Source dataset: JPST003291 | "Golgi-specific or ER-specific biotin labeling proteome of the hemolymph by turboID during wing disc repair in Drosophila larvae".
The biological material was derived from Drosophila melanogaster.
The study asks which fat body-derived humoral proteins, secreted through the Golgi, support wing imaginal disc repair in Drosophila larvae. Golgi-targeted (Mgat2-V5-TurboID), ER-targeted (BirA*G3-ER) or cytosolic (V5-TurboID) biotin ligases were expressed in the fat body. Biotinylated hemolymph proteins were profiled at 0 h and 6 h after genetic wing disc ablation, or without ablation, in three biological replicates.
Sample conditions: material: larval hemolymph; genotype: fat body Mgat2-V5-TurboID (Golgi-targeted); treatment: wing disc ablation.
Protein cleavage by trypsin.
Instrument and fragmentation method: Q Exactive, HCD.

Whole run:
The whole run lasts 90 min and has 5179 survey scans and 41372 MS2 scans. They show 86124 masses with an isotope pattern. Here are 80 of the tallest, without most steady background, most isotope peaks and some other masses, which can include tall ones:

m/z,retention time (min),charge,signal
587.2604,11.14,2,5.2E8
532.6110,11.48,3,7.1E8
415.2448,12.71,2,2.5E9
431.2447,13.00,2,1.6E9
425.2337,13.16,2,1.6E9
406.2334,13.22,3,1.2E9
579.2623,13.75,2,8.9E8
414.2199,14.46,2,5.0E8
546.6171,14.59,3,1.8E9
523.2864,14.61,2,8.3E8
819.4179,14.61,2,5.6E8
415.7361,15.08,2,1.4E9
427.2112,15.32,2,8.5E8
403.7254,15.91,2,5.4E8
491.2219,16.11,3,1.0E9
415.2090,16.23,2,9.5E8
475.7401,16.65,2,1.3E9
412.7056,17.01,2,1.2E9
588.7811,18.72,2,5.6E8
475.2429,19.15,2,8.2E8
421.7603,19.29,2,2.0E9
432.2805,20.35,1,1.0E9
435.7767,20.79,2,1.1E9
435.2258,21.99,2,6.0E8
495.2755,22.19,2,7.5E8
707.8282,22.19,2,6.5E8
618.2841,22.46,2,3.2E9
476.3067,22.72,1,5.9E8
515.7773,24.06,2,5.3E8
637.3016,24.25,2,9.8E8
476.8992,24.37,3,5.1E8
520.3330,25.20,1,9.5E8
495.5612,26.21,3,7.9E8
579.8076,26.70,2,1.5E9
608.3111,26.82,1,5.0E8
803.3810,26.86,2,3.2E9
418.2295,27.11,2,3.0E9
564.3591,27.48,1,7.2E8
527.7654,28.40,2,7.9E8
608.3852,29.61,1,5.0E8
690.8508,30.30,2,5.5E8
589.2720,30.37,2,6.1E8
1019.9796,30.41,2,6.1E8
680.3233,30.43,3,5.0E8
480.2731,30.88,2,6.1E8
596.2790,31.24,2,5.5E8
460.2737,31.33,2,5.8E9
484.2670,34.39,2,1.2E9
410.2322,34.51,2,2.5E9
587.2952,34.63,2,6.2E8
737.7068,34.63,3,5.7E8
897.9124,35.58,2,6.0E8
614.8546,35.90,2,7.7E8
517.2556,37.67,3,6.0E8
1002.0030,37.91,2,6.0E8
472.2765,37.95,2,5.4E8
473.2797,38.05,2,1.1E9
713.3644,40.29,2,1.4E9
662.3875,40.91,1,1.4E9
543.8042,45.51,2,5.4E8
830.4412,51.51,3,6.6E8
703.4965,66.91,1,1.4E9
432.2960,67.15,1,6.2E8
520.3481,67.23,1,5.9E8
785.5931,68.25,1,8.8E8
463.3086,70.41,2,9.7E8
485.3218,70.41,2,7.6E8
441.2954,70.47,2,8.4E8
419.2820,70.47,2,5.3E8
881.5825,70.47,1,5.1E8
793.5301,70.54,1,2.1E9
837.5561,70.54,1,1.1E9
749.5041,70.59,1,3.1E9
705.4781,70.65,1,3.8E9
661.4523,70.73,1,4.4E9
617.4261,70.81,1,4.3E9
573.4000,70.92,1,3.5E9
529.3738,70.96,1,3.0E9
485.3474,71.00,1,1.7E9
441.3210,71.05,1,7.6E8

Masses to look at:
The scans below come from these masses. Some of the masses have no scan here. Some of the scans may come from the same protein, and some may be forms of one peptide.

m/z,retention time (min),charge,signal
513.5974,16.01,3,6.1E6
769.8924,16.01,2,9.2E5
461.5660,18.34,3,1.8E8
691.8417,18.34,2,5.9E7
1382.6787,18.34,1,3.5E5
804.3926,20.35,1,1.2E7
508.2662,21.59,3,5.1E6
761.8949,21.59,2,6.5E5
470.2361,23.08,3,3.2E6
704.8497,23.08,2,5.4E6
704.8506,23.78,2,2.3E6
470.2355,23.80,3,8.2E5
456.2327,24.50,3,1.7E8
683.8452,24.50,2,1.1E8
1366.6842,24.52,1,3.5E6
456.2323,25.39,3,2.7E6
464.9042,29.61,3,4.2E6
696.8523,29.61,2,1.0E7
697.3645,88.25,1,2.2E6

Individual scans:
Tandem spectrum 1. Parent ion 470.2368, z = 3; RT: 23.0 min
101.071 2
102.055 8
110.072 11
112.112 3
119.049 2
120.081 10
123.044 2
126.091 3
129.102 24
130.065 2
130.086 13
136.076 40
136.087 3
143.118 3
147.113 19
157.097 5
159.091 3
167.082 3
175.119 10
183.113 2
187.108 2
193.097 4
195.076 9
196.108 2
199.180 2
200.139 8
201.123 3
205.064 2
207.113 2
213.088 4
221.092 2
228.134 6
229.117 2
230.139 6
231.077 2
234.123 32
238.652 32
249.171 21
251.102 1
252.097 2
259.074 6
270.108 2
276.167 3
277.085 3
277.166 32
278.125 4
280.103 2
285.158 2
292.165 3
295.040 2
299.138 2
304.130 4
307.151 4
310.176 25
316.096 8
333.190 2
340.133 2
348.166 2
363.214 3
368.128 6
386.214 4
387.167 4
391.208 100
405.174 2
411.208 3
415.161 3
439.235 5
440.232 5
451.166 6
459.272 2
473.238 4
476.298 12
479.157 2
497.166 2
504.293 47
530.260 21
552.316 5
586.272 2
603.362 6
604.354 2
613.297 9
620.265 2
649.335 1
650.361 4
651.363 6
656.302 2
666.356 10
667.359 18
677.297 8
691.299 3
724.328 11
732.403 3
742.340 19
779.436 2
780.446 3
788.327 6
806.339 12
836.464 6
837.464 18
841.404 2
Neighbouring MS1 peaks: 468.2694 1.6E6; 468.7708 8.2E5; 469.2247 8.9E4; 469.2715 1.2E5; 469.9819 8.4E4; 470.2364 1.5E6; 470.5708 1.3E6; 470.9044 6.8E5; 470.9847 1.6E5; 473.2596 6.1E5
Sequence: (+26)-IHNIVEM(ox)GYYK, probable
Source protein: Larval serum protein 1 beta chain (Lsp1beta, P11996)
Identified fragments: [(391.208, "b3+"), (504.293, "b4+"), (136.076, "imm Y"), (277.166, "b2+"), (310.176, "y2+"), (129.102, "y1-H2O+"), (530.260, "y4+"), (249.171, "a2+"), (742.340, "y6-CH4SO+"), (147.113, "y1+"), (130.086, "y1-NH3+"), (476.298, "a4+"), (806.339, "y6+"), (110.072, "imm H"), (613.297, "y5-CH4SO+"), (677.297, "y5+"), (200.139, "internal NI-CO"), (102.055, "imm E"), (788.327, "y6-H2O+"), (228.134, "internal NI"), (603.362, "b5+"), (259.074, "internal EM(ox)-H2O"), (368.128, "internal M(ox)GY"), (473.238, "y3+"), (193.097, "internal GY-CO"), (112.112, "a1+"), (732.403, "b6+"), (292.165, "y2-H2O+"), (363.214, "a3+"), (201.123, "internal VE-CO"), (277.085, "internal EM(ox)"), (205.064, "internal M(ox)G"), (841.404, "y7-CH4SO+"), (497.166, "internal EM(ox)GY"), (221.092, "internal GY"), (229.117, "internal VE"), (196.108, "b3++")]

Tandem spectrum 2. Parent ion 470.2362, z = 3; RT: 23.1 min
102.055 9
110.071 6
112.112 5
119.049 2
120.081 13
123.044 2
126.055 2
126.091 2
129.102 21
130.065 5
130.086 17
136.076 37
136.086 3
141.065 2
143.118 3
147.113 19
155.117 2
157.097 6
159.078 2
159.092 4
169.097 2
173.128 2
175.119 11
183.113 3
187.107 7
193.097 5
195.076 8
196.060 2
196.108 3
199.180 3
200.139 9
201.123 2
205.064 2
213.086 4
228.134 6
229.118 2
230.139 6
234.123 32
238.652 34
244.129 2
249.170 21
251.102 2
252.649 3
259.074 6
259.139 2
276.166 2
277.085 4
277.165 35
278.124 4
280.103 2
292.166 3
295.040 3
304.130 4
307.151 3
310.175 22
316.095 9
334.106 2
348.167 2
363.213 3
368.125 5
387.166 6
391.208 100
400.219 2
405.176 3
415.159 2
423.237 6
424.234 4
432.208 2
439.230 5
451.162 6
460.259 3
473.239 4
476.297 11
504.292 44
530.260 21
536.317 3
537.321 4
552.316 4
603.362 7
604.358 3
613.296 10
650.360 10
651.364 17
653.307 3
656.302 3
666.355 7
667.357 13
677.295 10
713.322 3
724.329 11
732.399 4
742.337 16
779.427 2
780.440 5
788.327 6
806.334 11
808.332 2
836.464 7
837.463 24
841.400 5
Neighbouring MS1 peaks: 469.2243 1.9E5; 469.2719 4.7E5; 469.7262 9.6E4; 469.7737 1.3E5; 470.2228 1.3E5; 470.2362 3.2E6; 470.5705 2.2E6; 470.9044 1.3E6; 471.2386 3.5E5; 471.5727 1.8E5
The same precursor as scan 1 and at about the same time. The peaks in common include that scan's b5+, b6+, y1+, y2+, y3+, y4+, y5+ and y6+.
Sequence: (+26)-IHNIVEM(ox)GYYK, probable
Source protein: Larval serum protein 1 beta chain (Lsp1beta, P11996)
Identified fragments: [(391.208, "b3+"), (504.292, "b4+"), (136.076, "imm Y"), (277.165, "b2+"), (310.175, "y2+"), (129.102, "y1-H2O+"), (530.260, "y4+"), (249.170, "a2+"), (147.113, "y1+"), (130.086, "y1-NH3+"), (742.337, "y6-CH4SO+"), (476.297, "a4+"), (806.334, "y6+"), (613.296, "y5-CH4SO+"), (677.295, "y5+"), (200.139, "internal NI-CO"), (316.095, "internal EM(ox)G-H2O"), (102.055, "imm E"), (603.362, "b5+"), (228.134, "internal NI"), (110.071, "imm H"), (259.074, "internal EM(ox)-H2O"), (788.327, "y6-H2O+"), (368.125, "internal M(ox)GY"), (112.112, "a1+"), (473.239, "y3+"), (732.399, "b6+"), (277.085, "internal EM(ox)"), (292.166, "y2-H2O+"), (363.213, "a3+"), (252.649, "b4++"), (196.108, "b3++"), (201.123, "internal VE-CO"), (205.064, "internal M(ox)G"), (334.106, "internal EM(ox)G"), (229.118, "internal VE")]

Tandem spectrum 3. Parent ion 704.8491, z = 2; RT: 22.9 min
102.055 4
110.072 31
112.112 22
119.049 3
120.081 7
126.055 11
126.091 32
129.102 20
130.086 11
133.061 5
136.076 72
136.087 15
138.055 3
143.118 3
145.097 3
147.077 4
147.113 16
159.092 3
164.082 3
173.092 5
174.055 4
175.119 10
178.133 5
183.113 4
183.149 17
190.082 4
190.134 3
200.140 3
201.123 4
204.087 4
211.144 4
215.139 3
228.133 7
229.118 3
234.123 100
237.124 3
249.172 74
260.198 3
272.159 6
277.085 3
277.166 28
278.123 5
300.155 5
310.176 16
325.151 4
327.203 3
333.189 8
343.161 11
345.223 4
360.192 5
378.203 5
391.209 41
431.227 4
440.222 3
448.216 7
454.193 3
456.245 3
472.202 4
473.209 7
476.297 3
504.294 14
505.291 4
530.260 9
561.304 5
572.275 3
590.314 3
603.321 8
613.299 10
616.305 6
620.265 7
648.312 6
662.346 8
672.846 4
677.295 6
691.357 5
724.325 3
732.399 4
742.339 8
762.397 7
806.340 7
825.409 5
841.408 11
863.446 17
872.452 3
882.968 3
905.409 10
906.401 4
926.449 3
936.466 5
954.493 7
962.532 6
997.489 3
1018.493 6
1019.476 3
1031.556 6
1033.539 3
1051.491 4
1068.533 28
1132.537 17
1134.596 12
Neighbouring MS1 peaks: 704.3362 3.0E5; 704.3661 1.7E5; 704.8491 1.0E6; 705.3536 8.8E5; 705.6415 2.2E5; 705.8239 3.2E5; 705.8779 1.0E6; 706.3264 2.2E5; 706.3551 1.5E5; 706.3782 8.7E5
Same neutral mass as scan 2, in a different charge state and at about the same time. Recurring here: scan 2's b3+, b4+, b6+, y1+, y2+, y4+, y5+ and y6+.
Sequence: (+26)-IHNIVEM(ox)GYYK, probable
Source protein: Larval serum protein 1 beta chain (Lsp1beta, P11996)
Identified fragments: [(249.172, "a2+"), (136.076, "imm Y"), (391.209, "b3+"), (110.072, "imm H"), (1068.533, "y9-CH4SO+"), (277.166, "b2+"), (112.112, "a1+"), (129.102, "y1-H2O+"), (1132.537, "y9+"), (147.113, "y1+"), (310.176, "y2+"), (504.294, "b4+"), (841.408, "y7-CH4SO+"), (130.086, "y1-NH3+"), (613.299, "y5-CH4SO+"), (905.409, "y7+"), (530.260, "y4+"), (742.339, "y6-CH4SO+"), (954.493, "y8-CH4SO+"), (806.340, "y6+"), (1018.493, "y8+"), (677.295, "y5+"), (936.466, "b8+"), (732.399, "b6+"), (102.055, "imm E"), (440.222, "b7++"), (476.297, "a4+"), (456.245, "internal NIVE"), (327.203, "internal NIV")]

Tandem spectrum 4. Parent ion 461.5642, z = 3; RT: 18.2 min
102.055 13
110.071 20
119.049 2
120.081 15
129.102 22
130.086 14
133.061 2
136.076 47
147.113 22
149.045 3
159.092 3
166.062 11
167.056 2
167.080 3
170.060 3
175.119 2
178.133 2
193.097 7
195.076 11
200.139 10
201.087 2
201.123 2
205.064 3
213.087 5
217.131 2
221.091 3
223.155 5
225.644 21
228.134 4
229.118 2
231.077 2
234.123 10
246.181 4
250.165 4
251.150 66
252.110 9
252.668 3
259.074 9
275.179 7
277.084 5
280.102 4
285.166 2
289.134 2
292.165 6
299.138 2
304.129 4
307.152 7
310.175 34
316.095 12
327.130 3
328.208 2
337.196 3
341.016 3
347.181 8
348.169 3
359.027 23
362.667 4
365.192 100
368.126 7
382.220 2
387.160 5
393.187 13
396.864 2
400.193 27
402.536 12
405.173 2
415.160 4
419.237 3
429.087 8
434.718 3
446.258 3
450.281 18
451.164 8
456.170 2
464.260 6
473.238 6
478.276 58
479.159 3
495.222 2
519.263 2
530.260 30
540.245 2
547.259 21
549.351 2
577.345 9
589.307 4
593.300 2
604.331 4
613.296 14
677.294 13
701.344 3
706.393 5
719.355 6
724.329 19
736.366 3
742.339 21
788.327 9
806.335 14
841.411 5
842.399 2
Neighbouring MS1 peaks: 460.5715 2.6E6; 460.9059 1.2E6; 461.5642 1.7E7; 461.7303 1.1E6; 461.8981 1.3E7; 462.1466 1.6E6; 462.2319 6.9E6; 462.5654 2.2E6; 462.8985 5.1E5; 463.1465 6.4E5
Against scan 3, the neutral mass is about 26.01 Da lighter. Shared peaks include that scan's y1+, y2+, y4+, y5+ and y6+. Shifted by that mass: scan 3's b2+ to 251.150, b3+ to 365.192, b4+ to 478.276, b6+ to 706.393.
Sequence: IHNIVEM(ox)GYYK, confident
Source protein: Larval serum protein 1 beta chain (Lsp1beta, P11996)
Identified fragments: [(365.192, "b3+"), (251.150, "b2+"), (478.276, "b4+"), (136.076, "imm Y"), (310.175, "y2+"), (530.260, "y4+"), (129.102, "y1-H2O+"), (147.113, "y1+"), (742.339, "y6-CH4SO+"), (110.071, "imm H"), (450.281, "a4+"), (806.335, "y6+"), (130.086, "y1-NH3+"), (613.296, "y5-CH4SO+"), (102.055, "imm E"), (677.294, "y5+"), (200.139, "internal NI-CO"), (577.345, "b5+"), (259.074, "internal EM(ox)-H2O"), (788.327, "y6-H2O+"), (252.110, "internal HN"), (347.181, "b3-H2O+"), (368.126, "internal M(ox)GY"), (193.097, "internal GY-CO"), (473.238, "y3+"), (292.165, "y2-H2O+"), (464.260, "internal HNIV"), (223.155, "a2+"), (841.411, "y7-CH4SO+"), (277.084, "internal EM(ox)"), (706.393, "b6+"), (228.134, "internal NI"), (337.196, "a3+"), (205.064, "internal M(ox)G"), (221.091, "internal GY"), (348.169, "b3-NH3+"), (229.118, "internal VE"), (549.351, "a5+"), (201.123, "internal VE-CO")]
Likely co-fragmented peptide: RQDFIDGTAEVK (3+, m/z 460.24): y2+ 246.181, b2+ 285.166, b3+ 400.193, y4+ 446.258, b4+ 547.259, y6+ 604.331, y7+ 719.355

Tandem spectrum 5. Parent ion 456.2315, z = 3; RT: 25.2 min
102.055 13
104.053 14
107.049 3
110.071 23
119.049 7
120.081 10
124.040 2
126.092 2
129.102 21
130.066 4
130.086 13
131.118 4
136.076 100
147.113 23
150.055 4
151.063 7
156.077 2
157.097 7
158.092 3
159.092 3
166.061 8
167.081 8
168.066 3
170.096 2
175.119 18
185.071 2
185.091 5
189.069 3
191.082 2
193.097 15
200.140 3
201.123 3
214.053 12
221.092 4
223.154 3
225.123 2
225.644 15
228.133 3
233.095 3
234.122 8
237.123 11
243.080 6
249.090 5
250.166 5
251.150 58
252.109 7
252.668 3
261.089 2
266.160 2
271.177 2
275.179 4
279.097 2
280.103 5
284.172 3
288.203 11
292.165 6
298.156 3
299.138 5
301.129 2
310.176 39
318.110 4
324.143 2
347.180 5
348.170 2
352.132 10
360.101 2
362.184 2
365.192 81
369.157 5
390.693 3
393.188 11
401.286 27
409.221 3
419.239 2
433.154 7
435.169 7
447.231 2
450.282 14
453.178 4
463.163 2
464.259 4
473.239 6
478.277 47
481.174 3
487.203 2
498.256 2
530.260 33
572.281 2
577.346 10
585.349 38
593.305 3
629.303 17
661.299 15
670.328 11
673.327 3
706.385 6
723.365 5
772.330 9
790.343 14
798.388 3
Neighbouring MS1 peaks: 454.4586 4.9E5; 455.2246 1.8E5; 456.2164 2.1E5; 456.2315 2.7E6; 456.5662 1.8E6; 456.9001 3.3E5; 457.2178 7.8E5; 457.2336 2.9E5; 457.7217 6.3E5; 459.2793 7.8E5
Against scan 4, this peptide measures about 16.00 Da lighter. The peaks in common include scan 4's b3+, b4+, b5+, b6+, y1+, y2+, y3+ and y4+. Moved by the same mass: scan 4's y5+ to 661.299, y6+ to 790.343.
Sequence: IHNIVEMGYYK, confident
Source protein: Larval serum protein 1 beta chain (Lsp1beta, P11996)
Identified fragments: [(136.076, "imm Y"), (365.192, "b3+"), (251.150, "b2+"), (478.277, "b4+"), (310.176, "y2+"), (530.260, "y4+"), (110.071, "imm H"), (147.113, "y1+"), (129.102, "y1-H2O+"), (661.299, "y5+"), (193.097, "internal GY-CO"), (790.343, "y6+"), (450.282, "a4+"), (104.053, "imm M"), (130.086, "y1-NH3+"), (102.055, "imm E"), (237.123, "y3++"), (352.132, "internal MGY"), (577.346, "b5+"), (772.330, "y6-H2O+"), (252.109, "internal HN"), (292.165, "y2-H2O+"), (473.239, "y3+"), (243.080, "internal EM-H2O"), (706.385, "b6+"), (347.180, "b3-H2O+"), (221.092, "internal GY"), (318.110, "internal EMG"), (464.259, "internal HNIV"), (228.133, "internal NI"), (189.069, "internal MG"), (233.095, "internal EM-CO"), (223.154, "a2+"), (481.174, "internal EMGY"), (200.140, "internal NI-CO"), (348.170, "b3-NH3+"), (261.089, "internal EM")]

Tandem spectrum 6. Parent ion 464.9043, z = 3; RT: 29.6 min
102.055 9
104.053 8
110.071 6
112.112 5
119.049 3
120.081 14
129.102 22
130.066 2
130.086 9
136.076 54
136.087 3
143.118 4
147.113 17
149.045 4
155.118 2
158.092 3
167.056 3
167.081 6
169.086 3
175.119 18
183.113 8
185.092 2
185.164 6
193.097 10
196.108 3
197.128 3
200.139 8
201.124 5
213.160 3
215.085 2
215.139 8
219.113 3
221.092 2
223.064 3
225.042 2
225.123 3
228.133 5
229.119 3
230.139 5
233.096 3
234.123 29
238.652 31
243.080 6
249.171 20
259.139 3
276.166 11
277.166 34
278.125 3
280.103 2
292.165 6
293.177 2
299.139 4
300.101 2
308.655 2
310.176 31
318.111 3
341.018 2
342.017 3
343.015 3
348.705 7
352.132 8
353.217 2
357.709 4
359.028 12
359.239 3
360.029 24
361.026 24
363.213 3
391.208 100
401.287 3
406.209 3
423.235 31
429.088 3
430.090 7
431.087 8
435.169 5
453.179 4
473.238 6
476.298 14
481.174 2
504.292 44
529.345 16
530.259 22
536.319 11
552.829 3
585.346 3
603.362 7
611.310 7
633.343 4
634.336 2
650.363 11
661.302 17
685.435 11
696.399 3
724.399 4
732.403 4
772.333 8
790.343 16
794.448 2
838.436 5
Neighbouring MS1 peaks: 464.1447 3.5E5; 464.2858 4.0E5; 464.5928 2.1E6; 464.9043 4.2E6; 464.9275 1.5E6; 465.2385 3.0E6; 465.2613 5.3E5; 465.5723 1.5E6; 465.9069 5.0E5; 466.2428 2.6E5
Compared with scan 3, this peptide measures about 15.99 Da lighter. Shared peaks include scan 3's b2+, b3+, b4+, b6+, y1+, y2+ and y4+. Moved by the same mass: scan 3's y5+ to 661.302, y6+ to 790.343.
Sequence: (+26)-IHNIVEMGYYK, probable
Source protein: Larval serum protein 1 beta chain (Lsp1beta, P11996)
Identified fragments: [(391.208, "b3+"), (136.076, "imm Y"), (504.292, "b4+"), (277.166, "b2+"), (310.176, "y2+"), (129.102, "y1-H2O+"), (530.259, "y4+"), (249.171, "a2+"), (147.113, "y1+"), (661.302, "y5+"), (790.343, "y6+"), (476.298, "a4+"), (193.097, "internal GY-CO"), (102.055, "imm E"), (130.086, "y1-NH3+"), (104.053, "imm M"), (200.139, "internal NI-CO"), (352.132, "internal MGY"), (772.333, "y6-H2O+"), (603.362, "b5+"), (185.164, "internal IV-CO"), (110.071, "imm H"), (473.238, "y3+"), (292.165, "y2-H2O+"), (201.124, "internal VE-CO"), (228.133, "internal NI"), (112.112, "a1+"), (732.403, "b6+"), (363.213, "a3+"), (213.160, "internal IV"), (585.346, "b5-H2O+"), (318.111, "internal EMG"), (229.119, "internal VE"), (196.108, "b3++"), (481.174, "internal EMGY"), (300.101, "internal EMG-H2O"), (221.092, "internal GY"), (293.177, "b5-H2O++")]

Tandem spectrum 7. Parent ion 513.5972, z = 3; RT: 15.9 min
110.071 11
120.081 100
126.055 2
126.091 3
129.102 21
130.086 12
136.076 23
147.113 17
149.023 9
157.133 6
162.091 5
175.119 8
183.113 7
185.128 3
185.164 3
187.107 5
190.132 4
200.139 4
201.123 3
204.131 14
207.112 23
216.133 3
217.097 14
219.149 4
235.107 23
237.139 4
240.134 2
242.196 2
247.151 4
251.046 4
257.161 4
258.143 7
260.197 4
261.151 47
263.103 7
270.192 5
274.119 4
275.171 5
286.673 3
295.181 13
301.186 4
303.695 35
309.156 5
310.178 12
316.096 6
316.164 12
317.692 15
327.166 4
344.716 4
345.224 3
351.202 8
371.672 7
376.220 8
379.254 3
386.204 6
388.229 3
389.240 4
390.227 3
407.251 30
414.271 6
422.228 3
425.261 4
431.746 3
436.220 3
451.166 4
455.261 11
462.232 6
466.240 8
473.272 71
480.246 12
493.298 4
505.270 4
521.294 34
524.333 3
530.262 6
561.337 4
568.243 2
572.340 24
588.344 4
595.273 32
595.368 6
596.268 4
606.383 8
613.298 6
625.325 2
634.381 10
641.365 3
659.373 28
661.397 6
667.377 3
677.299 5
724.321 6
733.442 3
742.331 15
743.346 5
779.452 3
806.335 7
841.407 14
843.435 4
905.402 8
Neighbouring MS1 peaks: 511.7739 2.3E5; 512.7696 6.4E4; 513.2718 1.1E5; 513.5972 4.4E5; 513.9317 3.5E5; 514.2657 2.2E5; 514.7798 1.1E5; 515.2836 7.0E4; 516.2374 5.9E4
Relative to scan 4, this peptide measures about 156.10 Da heavier. Recurring here: that scan's y1+, y2+, y4+, y5+ and y6+. Moved by the same mass: that scan's b2+ to 407.251 (b3+ here), b3+ to 521.294 (b4+ here), b4+ to 634.381 (b5+ here), b5+ to 733.442 (b6+ here).
Sequence: RIHNIVEM(ox)GYYK, confident
Source protein: Larval serum protein 1 beta chain (Lsp1beta, P11996)
Identified fragments: [(261.151, "b4++"), (521.294, "b4+"), (407.251, "b3+"), (136.076, "imm Y"), (129.102, "y1-H2O+"), (147.113, "y1+"), (317.692, "b5++"), (204.131, "b3++"), (841.407, "y7-CH4SO+"), (130.086, "y1-NH3+"), (310.178, "y2+"), (110.071, "imm H"), (634.381, "b5+"), (606.383, "a5+"), (905.402, "y7+"), (806.335, "y6+"), (613.298, "y5-CH4SO+"), (530.262, "y4+"), (677.299, "y5+"), (270.192, "b2+"), (505.270, "b8++"), (493.298, "a4+"), (389.240, "b3-H2O+"), (431.746, "b7++"), (390.227, "b3-NH3+"), (379.254, "a3+"), (733.442, "b6+"), (242.196, "a2+")]

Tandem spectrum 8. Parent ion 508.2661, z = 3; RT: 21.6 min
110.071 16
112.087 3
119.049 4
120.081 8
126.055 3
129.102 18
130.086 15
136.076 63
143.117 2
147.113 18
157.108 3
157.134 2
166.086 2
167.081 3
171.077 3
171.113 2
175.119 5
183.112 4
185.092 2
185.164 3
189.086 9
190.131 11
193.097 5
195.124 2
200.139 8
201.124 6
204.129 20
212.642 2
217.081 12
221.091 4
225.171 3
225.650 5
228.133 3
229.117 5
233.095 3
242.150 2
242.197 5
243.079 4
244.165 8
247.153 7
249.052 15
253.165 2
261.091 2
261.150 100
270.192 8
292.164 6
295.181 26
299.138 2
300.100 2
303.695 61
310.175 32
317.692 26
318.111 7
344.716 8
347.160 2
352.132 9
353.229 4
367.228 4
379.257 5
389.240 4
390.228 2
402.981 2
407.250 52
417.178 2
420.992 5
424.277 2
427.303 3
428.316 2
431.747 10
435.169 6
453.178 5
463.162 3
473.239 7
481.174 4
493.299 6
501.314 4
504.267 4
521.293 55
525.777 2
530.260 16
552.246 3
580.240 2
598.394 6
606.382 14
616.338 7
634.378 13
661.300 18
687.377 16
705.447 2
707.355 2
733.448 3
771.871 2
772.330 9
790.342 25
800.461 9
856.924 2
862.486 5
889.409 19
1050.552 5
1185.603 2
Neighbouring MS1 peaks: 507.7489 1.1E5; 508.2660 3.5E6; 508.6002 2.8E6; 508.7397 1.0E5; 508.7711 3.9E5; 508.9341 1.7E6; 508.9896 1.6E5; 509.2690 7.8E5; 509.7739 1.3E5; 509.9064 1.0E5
Compared with scan 7, this peptide measures about 15.99 Da lighter. Shared peaks include that scan's b4++, b5+, b5++, b6+, b7++, y1+, y2+ and y4+. Shifted by that mass: that scan's y5+ to 661.300, y6+ to 790.342, y7+ to 889.409.
Sequence: RIHNIVEMGYYK, confident
Source protein: Larval serum protein 1 beta chain (Lsp1beta, P11996)
Identified fragments: [(261.150, "b4++"), (136.076, "imm Y"), (521.293, "b4+"), (407.250, "b3+"), (310.175, "y2+"), (317.692, "b5++"), (790.342, "y6+"), (204.129, "b3++"), (889.409, "y7+"), (129.102, "y1-H2O+"), (147.113, "y1+"), (661.300, "y5+"), (110.071, "imm H"), (530.260, "y4+"), (130.086, "y1-NH3+"), (606.382, "a5+"), (634.378, "b5+"), (431.747, "b7++"), (772.330, "y6-H2O+"), (352.132, "internal MGY"), (200.139, "internal NI-CO"), (270.192, "b2+"), (473.239, "y3+"), (318.111, "internal EMG"), (201.124, "internal VE-CO"), (493.299, "a4+"), (292.164, "y2-H2O+"), (193.097, "internal GY-CO"), (229.117, "internal VE"), (242.197, "a2+"), (379.257, "a3+"), (862.486, "b7+"), (1050.552, "b9+"), (243.079, "internal EM-H2O"), (481.174, "internal EMGY"), (504.267, "b4-NH3+"), (221.091, "internal GY"), (367.228, "b6++"), (389.240, "b3-H2O+"), (733.448, "b6+"), (112.087, "imm R-NH3"), (228.133, "internal NI"), (233.095, "internal EM-CO"), (705.447, "a6+"), (525.777, "b9++"), (390.228, "b3-NH3+"), (261.091, "internal EM"), (300.100, "internal EMG-H2O"), (417.178, "internal VEMG"), (253.165, "b2-NH3+"), (195.124, "b3-H2O++")]

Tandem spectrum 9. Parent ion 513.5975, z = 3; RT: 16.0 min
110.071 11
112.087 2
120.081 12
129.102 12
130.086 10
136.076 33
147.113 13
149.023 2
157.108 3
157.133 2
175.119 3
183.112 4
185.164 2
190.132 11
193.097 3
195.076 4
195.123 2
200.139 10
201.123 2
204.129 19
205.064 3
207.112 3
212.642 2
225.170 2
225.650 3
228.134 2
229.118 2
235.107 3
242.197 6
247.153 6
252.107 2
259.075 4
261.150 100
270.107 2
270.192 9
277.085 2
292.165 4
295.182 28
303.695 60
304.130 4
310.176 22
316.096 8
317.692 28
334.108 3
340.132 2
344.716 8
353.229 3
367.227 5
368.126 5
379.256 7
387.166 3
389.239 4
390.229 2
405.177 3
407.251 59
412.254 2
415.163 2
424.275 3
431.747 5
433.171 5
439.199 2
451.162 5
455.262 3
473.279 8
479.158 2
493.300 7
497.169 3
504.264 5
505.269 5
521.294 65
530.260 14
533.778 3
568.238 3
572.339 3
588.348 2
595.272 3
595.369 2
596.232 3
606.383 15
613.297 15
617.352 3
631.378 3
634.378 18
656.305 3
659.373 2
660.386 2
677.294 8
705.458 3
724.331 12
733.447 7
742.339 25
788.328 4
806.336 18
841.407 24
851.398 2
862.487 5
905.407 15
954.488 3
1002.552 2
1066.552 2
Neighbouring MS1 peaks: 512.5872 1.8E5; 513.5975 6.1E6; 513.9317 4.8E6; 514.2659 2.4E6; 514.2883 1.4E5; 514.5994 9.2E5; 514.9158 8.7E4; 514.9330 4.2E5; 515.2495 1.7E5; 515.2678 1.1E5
Same precursor as scan 7 and at about the same time. Recurring here: scan 7's b7++, b8++, y1+, y2+, y4+, y5+, y6+ and y7+.
Sequence: RIHNIVEM(ox)GYYK, confident
Source protein: Larval serum protein 1 beta chain (Lsp1beta, P11996)
Identified fragments: [(261.150, "b4++"), (521.294, "b4+"), (407.251, "b3+"), (136.076, "imm Y"), (317.692, "b5++"), (742.339, "y6-CH4SO+"), (841.407, "y7-CH4SO+"), (310.176, "y2+"), (204.129, "b3++"), (634.378, "b5+"), (806.336, "y6+"), (905.407, "y7+"), (613.297, "y5-CH4SO+"), (606.383, "a5+"), (530.260, "y4+"), (147.113, "y1+"), (129.102, "y1-H2O+"), (110.071, "imm H"), (200.139, "internal NI-CO"), (130.086, "y1-NH3+"), (270.192, "b2+"), (316.096, "internal EM(ox)G-H2O"), (677.294, "y5+"), (493.300, "a4+"), (733.447, "b6+"), (379.256, "a3+"), (242.197, "a2+"), (505.269, "b8++"), (504.264, "b4-NH3+"), (431.747, "b7++"), (862.487, "b7+"), (367.227, "b6++"), (368.126, "internal M(ox)GY"), (259.075, "internal EM(ox)-H2O"), (389.239, "b3-H2O+"), (788.328, "y6-H2O+"), (292.165, "y2-H2O+"), (497.169, "internal EM(ox)GY"), (533.778, "b9++"), (334.108, "internal EM(ox)G"), (205.064, "internal M(ox)G"), (954.488, "y8-CH4SO+"), (617.352, "b5-NH3+"), (277.085, "internal EM(ox)"), (201.123, "internal VE-CO"), (112.087, "imm R-NH3"), (195.123, "b3-H2O++"), (1066.552, "b9+"), (229.118, "internal VE"), (1002.552, "b9-CH4SO+"), (228.134, "internal NI"), (252.107, "internal HN")]

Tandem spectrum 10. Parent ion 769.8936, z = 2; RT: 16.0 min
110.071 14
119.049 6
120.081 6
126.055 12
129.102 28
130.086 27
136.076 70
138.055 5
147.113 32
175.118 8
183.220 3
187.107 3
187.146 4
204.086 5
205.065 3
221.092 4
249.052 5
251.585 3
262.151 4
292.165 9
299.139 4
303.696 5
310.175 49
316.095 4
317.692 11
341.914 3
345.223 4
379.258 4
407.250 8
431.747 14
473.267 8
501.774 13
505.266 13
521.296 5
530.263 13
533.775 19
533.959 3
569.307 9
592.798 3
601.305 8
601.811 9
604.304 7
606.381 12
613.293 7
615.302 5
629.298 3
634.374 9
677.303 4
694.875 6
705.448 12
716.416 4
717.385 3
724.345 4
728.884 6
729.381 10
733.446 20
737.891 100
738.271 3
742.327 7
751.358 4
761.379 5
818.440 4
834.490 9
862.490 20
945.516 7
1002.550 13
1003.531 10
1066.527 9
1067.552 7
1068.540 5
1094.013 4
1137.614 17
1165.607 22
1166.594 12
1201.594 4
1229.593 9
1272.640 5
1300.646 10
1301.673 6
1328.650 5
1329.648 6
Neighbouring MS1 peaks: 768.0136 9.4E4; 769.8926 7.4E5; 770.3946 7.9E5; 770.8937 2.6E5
The same neutral mass as scan 9, at another charge and at about the same time. Recurring here: that scan's b7+, b7++, b8++, b9++, y1+, y2+, y4+ and y5+.
Sequence: RIHNIVEM(ox)GYYK, confident
Source protein: Larval serum protein 1 beta chain (Lsp1beta, P11996)
Identified fragments: [(737.891, "prec-CH4SO++"), (136.076, "imm Y"), (310.175, "y2+"), (147.113, "y1+"), (129.102, "y1-H2O+"), (130.086, "y1-NH3+"), (1165.607, "b10-CH4SO+"), (733.446, "b6+"), (862.490, "b7+"), (533.775, "b9++"), (431.747, "b7++"), (110.071, "imm H"), (530.263, "y4+"), (1002.550, "b9-CH4SO+"), (505.266, "b8++"), (606.381, "a5+"), (705.448, "a6+"), (1229.593, "b10+"), (634.374, "b5+"), (834.490, "a7+"), (292.165, "y2-H2O+"), (1066.527, "b9+"), (407.250, "b3+"), (613.293, "y5-CH4SO+"), (761.379, "prec-NH3++"), (521.296, "b4+"), (1068.540, "y9-CH4SO+"), (615.302, "b10++"), (221.092, "internal GY"), (379.258, "a3+"), (677.303, "y5+"), (716.416, "b6-NH3+"), (205.065, "internal M(ox)G")]

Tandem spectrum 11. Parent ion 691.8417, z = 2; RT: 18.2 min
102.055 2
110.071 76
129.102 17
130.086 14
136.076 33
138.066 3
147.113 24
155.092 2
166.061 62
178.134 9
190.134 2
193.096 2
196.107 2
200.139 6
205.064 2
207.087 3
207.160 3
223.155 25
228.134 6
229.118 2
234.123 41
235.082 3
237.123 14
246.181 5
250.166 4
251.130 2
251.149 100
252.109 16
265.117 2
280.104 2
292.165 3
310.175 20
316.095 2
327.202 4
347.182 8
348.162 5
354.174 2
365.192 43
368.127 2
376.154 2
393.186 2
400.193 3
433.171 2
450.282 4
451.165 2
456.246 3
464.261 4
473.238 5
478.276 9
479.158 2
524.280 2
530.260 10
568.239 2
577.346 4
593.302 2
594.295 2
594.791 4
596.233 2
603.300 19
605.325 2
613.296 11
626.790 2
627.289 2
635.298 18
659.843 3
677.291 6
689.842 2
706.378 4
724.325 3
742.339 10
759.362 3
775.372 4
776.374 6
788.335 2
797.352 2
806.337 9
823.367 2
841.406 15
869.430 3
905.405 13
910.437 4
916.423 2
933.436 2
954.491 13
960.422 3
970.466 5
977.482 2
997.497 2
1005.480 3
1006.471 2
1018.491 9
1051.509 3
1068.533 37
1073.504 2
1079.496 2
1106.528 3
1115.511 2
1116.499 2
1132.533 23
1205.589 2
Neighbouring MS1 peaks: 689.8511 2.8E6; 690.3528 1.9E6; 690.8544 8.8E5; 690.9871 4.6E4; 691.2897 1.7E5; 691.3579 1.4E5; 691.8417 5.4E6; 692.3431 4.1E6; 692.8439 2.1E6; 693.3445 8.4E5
The same neutral mass as scan 4, at another charge and at about the same time. Shared peaks include that scan's b4+, b5+, y1+, y2+, y3+, y4+, y5+ and y6+.
Sequence: IHNIVEM(ox)GYYK, confident
Source protein: Larval serum protein 1 beta chain (Lsp1beta, P11996)
Identified fragments: [(251.149, "b2+"), (110.071, "imm H"), (365.192, "b3+"), (1068.533, "y9-CH4SO+"), (136.076, "imm Y"), (223.155, "a2+"), (147.113, "y1+"), (1132.533, "y9+"), (310.175, "y2+"), (603.300, "y10-CH4SO++"), (635.298, "y10++"), (129.102, "y1-H2O+"), (252.109, "internal HN"), (841.406, "y7-CH4SO+"), (130.086, "y1-NH3+"), (905.405, "y7+"), (954.491, "y8-CH4SO+"), (613.296, "y5-CH4SO+"), (742.339, "y6-CH4SO+"), (530.260, "y4+"), (478.276, "b4+"), (806.337, "y6+"), (1018.491, "y8+"), (347.182, "b3-H2O+"), (677.291, "y5+"), (200.139, "internal NI-CO"), (228.134, "internal NI"), (348.162, "b3-NH3+"), (473.238, "y3+"), (577.346, "b5+"), (910.437, "b8+"), (327.202, "internal NIV"), (464.261, "internal HNIV"), (450.282, "a4+"), (292.165, "y2-H2O+"), (659.843, "prec-CH4SO++"), (456.246, "internal NIVE"), (1115.511, "y9-NH3+"), (1205.589, "y10-CH4SO+"), (433.171, "internal VEM(ox)G"), (627.289, "y10-NH3++ iso1"), (626.790, "y10-NH3++"), (368.127, "internal M(ox)GY"), (1073.504, "b9+"), (205.064, "internal M(ox)G"), (102.055, "imm E"), (376.154, "internal VEM(ox)"), (229.118, "internal VE")]

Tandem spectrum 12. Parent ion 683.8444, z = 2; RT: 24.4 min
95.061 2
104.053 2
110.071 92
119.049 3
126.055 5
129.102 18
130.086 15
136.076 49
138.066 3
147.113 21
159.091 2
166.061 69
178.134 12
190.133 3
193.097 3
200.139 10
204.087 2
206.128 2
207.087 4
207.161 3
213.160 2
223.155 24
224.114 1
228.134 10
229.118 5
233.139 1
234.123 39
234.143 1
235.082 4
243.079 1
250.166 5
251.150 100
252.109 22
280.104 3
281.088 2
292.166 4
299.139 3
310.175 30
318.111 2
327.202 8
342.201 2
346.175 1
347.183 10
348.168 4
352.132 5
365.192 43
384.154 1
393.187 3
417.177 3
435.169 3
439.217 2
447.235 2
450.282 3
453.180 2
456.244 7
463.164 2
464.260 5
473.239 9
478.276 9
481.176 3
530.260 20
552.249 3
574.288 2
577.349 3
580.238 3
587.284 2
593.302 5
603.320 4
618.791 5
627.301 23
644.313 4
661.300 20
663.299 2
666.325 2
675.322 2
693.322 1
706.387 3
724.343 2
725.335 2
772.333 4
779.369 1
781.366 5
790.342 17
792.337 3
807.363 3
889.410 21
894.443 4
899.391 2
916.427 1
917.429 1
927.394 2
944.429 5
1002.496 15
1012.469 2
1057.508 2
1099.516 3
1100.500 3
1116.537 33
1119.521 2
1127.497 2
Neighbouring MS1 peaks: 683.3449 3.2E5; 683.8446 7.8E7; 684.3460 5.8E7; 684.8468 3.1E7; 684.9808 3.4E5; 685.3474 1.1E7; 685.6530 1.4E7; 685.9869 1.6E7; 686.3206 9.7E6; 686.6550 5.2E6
Same neutral mass as scan 5, at another charge. The peaks in common include that scan's b5+, b6+, y1+, y2+, y3+, y4+, y5+ and y6+.
Sequence: IHNIVEMGYYK, confident
Source protein: Larval serum protein 1 beta chain (Lsp1beta, P11996)
Identified fragments: [(251.150, "b2+"), (110.071, "imm H"), (136.076, "imm Y"), (365.192, "b3+"), (1116.537, "y9+"), (310.175, "y2+"), (223.155, "a2+"), (627.301, "y10++"), (252.109, "internal HN"), (889.410, "y7+"), (147.113, "y1+"), (661.300, "y5+"), (530.260, "y4+"), (129.102, "y1-H2O+"), (790.342, "y6+"), (130.086, "y1-NH3+"), (1002.496, "y8+"), (347.183, "b3-H2O+"), (228.134, "internal NI"), (200.139, "internal NI-CO"), (478.276, "b4+"), (473.239, "y3+"), (327.202, "internal NIV"), (456.244, "internal NIVE"), (352.132, "internal MGY"), (618.791, "y10-NH3++"), (229.118, "internal VE"), (464.260, "internal HNIV"), (292.166, "y2-H2O+"), (894.443, "b8+"), (348.168, "b3-NH3+"), (772.333, "y6-H2O+"), (1099.516, "y9-NH3+"), (706.387, "b6+"), (577.349, "b5+"), (481.176, "internal EMGY"), (417.177, "internal VEMG"), (450.282, "a4+"), (318.111, "internal EMG"), (1057.508, "b9+"), (342.201, "internal IVE"), (213.160, "internal IV"), (439.217, "b8-NH3++"), (104.053, "imm M"), (224.114, "internal HN-CO"), (384.154, "internal GYY"), (233.139, "b2-H2O+")]

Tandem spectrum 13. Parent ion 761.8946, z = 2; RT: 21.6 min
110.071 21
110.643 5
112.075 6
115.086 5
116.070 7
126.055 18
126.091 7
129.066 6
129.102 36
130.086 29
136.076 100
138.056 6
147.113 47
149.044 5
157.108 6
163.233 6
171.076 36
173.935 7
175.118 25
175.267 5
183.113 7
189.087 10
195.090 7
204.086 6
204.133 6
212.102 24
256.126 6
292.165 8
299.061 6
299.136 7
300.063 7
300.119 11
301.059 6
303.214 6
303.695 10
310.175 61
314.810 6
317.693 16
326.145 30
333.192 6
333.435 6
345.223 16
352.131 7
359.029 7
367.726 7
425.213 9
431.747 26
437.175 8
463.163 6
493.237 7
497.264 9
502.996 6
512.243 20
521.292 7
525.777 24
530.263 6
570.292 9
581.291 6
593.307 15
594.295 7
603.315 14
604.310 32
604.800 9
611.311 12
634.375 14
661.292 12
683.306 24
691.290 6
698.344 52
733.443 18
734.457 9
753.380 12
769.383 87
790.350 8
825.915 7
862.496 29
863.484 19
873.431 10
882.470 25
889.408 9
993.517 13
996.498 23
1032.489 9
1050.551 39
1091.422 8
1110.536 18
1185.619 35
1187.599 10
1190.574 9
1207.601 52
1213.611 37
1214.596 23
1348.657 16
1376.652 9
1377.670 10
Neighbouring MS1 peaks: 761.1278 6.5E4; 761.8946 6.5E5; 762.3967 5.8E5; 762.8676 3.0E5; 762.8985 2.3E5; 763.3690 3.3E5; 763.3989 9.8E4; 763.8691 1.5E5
Same neutral mass as scan 8, at another charge and at about the same time. Shared peaks include that scan's b9+, b9++, y1+, y2+, y4+, y5+, y6+ and y7+.
Sequence: RIHNIVEMGYYK, confident
Source protein: Larval serum protein 1 beta chain (Lsp1beta, P11996)
Identified fragments: [(136.076, "imm Y"), (310.175, "y2+"), (147.113, "y1+"), (1050.551, "b9+"), (1213.611, "b10+"), (129.102, "y1-H2O+"), (1185.619, "a10+"), (862.496, "b7+"), (130.086, "y1-NH3+"), (431.747, "b7++"), (525.777, "b9++"), (110.071, "imm H"), (733.443, "b6+"), (1348.657, "y11-H2O+"), (634.375, "b5+"), (993.517, "b8+"), (753.380, "prec-NH3++"), (661.292, "y5+"), (1376.652, "b11+"), (889.408, "y7+"), (497.264, "b8++"), (292.165, "y2-H2O+"), (790.350, "y6+"), (521.292, "b4+"), (493.237, "y8-NH3++"), (352.131, "internal MGY"), (530.263, "y4+")]

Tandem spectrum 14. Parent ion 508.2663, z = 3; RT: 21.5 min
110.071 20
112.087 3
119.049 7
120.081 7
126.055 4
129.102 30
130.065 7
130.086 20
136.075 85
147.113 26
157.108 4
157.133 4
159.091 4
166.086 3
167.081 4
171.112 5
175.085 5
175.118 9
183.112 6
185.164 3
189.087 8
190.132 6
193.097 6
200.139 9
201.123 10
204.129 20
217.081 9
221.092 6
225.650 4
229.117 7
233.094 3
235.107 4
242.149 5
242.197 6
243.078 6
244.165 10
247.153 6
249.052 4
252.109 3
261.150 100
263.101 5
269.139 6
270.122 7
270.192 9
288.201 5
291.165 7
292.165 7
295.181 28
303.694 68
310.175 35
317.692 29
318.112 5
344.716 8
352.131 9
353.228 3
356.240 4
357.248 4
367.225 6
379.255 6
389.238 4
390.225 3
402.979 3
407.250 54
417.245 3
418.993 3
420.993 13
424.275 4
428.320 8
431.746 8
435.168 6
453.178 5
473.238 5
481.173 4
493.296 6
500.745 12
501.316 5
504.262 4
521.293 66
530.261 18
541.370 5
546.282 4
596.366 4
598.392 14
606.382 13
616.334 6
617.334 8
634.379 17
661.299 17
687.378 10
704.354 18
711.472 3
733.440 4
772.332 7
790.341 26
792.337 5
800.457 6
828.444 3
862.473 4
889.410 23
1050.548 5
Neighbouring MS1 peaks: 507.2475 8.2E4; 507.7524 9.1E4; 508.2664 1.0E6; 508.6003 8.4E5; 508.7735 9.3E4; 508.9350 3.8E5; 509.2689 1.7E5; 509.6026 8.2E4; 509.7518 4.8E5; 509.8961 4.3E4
The same precursor as scan 8 and at about the same time. Shared peaks include scan 8's b9+, y1+, y2+, y3+, y4+, y5+, y6+ and y7+.
Sequence: RIHNIVEMGYYK, confident
Source protein: Larval serum protein 1 beta chain (Lsp1beta, P11996)
Identified fragments: [(261.150, "b4++"), (136.075, "imm Y"), (521.293, "b4+"), (407.250, "b3+"), (310.175, "y2+"), (129.102, "y1-H2O+"), (317.692, "b5++"), (790.341, "y6+"), (147.113, "y1+"), (889.410, "y7+"), (110.071, "imm H"), (204.129, "b3++"), (130.086, "y1-NH3+"), (530.261, "y4+"), (661.299, "y5+"), (634.379, "b5+"), (606.382, "a5+"), (201.123, "internal VE-CO"), (352.131, "internal MGY"), (270.192, "b2+"), (431.746, "b7++"), (772.332, "y6-H2O+"), (229.117, "internal VE"), (292.165, "y2-H2O+"), (242.197, "a2+"), (367.225, "b6++"), (221.092, "internal GY"), (193.097, "internal GY-CO"), (493.296, "a4+"), (379.255, "a3+"), (1050.548, "b9+"), (473.238, "y3+"), (318.112, "internal EMG"), (481.173, "internal EMGY"), (733.440, "b6+"), (504.262, "b4-NH3+"), (389.238, "b3-H2O+"), (112.087, "imm R-NH3"), (252.109, "internal HN"), (390.225, "b3-NH3+")]

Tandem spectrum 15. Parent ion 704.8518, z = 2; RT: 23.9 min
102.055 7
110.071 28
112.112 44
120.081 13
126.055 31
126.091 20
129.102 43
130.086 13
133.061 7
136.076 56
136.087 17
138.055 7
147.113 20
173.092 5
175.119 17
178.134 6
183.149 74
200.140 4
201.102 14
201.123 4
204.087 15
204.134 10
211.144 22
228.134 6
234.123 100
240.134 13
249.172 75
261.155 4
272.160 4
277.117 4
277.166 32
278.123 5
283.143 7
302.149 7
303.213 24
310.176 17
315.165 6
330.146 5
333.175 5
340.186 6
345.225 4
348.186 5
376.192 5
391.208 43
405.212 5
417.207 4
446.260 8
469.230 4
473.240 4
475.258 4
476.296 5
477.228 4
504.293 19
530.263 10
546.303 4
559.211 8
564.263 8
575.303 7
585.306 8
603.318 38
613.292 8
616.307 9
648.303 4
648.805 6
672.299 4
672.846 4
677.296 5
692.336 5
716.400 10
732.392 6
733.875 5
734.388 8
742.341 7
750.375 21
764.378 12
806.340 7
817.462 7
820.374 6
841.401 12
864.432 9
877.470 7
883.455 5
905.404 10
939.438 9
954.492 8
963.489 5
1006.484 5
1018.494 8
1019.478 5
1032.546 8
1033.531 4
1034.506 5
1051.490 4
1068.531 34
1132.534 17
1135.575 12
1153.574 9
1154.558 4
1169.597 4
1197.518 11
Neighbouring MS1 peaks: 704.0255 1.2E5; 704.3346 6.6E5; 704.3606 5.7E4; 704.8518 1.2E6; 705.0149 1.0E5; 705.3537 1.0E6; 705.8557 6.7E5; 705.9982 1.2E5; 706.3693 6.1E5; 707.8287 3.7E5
The same neutral mass as scan 1, at another charge. Recurring here: that scan's b3+, b4+, y1+, y2+, y3+, y4+, y5+ and y6+.
Sequence: (+26)-IHNIVEM(ox)GYYK, probable
Source protein: Larval serum protein 1 beta chain (Lsp1beta, P11996)
Identified fragments: [(249.172, "a2+"), (136.076, "imm Y"), (112.112, "a1+"), (129.102, "y1-H2O+"), (391.208, "b3+"), (1068.531, "y9-CH4SO+"), (277.166, "b2+"), (110.071, "imm H"), (147.113, "y1+"), (504.293, "b4+"), (310.176, "y2+"), (1132.534, "y9+"), (130.086, "y1-NH3+"), (905.404, "y7+"), (530.263, "y4+"), (954.492, "y8-CH4SO+"), (1018.494, "y8+"), (806.340, "y6+"), (742.341, "y6-CH4SO+"), (102.055, "imm E"), (476.296, "a4+"), (677.296, "y5+"), (672.846, "prec-CH4SO++"), (473.240, "y3+")]

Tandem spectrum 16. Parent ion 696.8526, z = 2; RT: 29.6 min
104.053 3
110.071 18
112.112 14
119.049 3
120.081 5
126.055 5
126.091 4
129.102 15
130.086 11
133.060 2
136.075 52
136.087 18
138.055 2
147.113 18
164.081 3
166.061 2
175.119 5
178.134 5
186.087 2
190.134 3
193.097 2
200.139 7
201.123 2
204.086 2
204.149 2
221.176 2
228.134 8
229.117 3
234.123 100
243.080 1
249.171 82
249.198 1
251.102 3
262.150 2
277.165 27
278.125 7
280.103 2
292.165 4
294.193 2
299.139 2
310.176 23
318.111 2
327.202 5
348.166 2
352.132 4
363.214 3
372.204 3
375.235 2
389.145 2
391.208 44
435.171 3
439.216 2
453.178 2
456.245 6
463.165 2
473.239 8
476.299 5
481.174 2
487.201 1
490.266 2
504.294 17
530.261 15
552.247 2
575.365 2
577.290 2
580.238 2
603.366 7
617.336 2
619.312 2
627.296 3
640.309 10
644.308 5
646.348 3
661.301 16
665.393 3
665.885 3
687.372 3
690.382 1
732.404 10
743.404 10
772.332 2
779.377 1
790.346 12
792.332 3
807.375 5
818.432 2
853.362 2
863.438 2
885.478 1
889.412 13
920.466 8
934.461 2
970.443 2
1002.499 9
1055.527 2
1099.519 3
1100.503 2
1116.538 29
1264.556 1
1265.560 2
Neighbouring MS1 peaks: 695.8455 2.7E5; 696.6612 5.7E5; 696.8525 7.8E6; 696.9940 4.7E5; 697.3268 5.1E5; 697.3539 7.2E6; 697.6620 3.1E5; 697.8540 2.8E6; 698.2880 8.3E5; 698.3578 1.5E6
The same neutral mass as scan 6, at another charge and at about the same time. Shared peaks include that scan's b5+, b6+, y1+, y2+, y3+, y4+, y5+ and y6+.
Sequence: (+26)-IHNIVEMGYYK, probable
Source protein: Larval serum protein 1 beta chain (Lsp1beta, P11996)
Identified fragments: [(249.171, "a2+"), (136.075, "imm Y"), (391.208, "b3+"), (1116.538, "y9+"), (277.165, "b2+"), (310.176, "y2+"), (110.071, "imm H"), (147.113, "y1+"), (504.294, "b4+"), (661.301, "y5+"), (129.102, "y1-H2O+"), (530.261, "y4+"), (112.112, "a1+"), (889.412, "y7+"), (790.346, "y6+"), (130.086, "y1-NH3+"), (732.404, "b6+"), (1002.499, "y8+"), (473.239, "y3+"), (228.134, "internal NI"), (920.466, "b8+"), (200.139, "internal NI-CO"), (603.366, "b5+"), (456.245, "internal NIVE"), (327.202, "internal NIV"), (476.299, "a4+"), (292.165, "y2-H2O+"), (352.132, "internal MGY"), (104.053, "imm M"), (1099.519, "y9-NH3+"), (229.117, "internal VE"), (363.214, "a3+"), (772.332, "y6-H2O+"), (863.438, "b7+"), (201.123, "internal VE-CO"), (481.174, "internal EMGY"), (575.365, "a5+"), (318.111, "internal EMG")]

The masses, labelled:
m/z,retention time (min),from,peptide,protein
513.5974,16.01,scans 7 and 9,RIHNIVEM(ox)GYYK,Lsp1beta
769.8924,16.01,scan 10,RIHNIVEM(ox)GYYK,Lsp1beta
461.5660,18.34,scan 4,IHNIVEM(ox)GYYK,Lsp1beta
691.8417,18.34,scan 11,IHNIVEM(ox)GYYK,Lsp1beta
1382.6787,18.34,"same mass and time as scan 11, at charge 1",IHNIVEM(ox)GYYK,Lsp1beta
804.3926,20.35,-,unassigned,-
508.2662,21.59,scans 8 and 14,RIHNIVEMGYYK,Lsp1beta
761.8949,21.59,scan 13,RIHNIVEMGYYK,Lsp1beta
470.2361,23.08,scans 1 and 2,(+26)-IHNIVEM(ox)GYYK,Lsp1beta
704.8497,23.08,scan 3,(+26)-IHNIVEM(ox)GYYK,Lsp1beta
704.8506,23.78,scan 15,(+26)-IHNIVEM(ox)GYYK,Lsp1beta
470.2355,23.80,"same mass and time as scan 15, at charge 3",(+26)-IHNIVEM(ox)GYYK,Lsp1beta
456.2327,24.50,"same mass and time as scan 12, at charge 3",IHNIVEMGYYK,Lsp1beta
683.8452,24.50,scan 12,IHNIVEMGYYK,Lsp1beta
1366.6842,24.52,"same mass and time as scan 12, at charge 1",IHNIVEMGYYK,Lsp1beta
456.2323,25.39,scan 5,IHNIVEMGYYK,Lsp1beta
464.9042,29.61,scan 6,(+26)-IHNIVEMGYYK,Lsp1beta
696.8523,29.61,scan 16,(+26)-IHNIVEMGYYK,Lsp1beta
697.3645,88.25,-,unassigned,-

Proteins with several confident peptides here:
- Scans 1, 2, 3, 4, 5, 6, 7, 8, 9, 10, 11, 12, 13, 14, 15 and 16: 2 peptides of Larval serum protein 1 beta chain (Lsp1beta, P11996). These scans cover residues 402-413 of its 789 residues.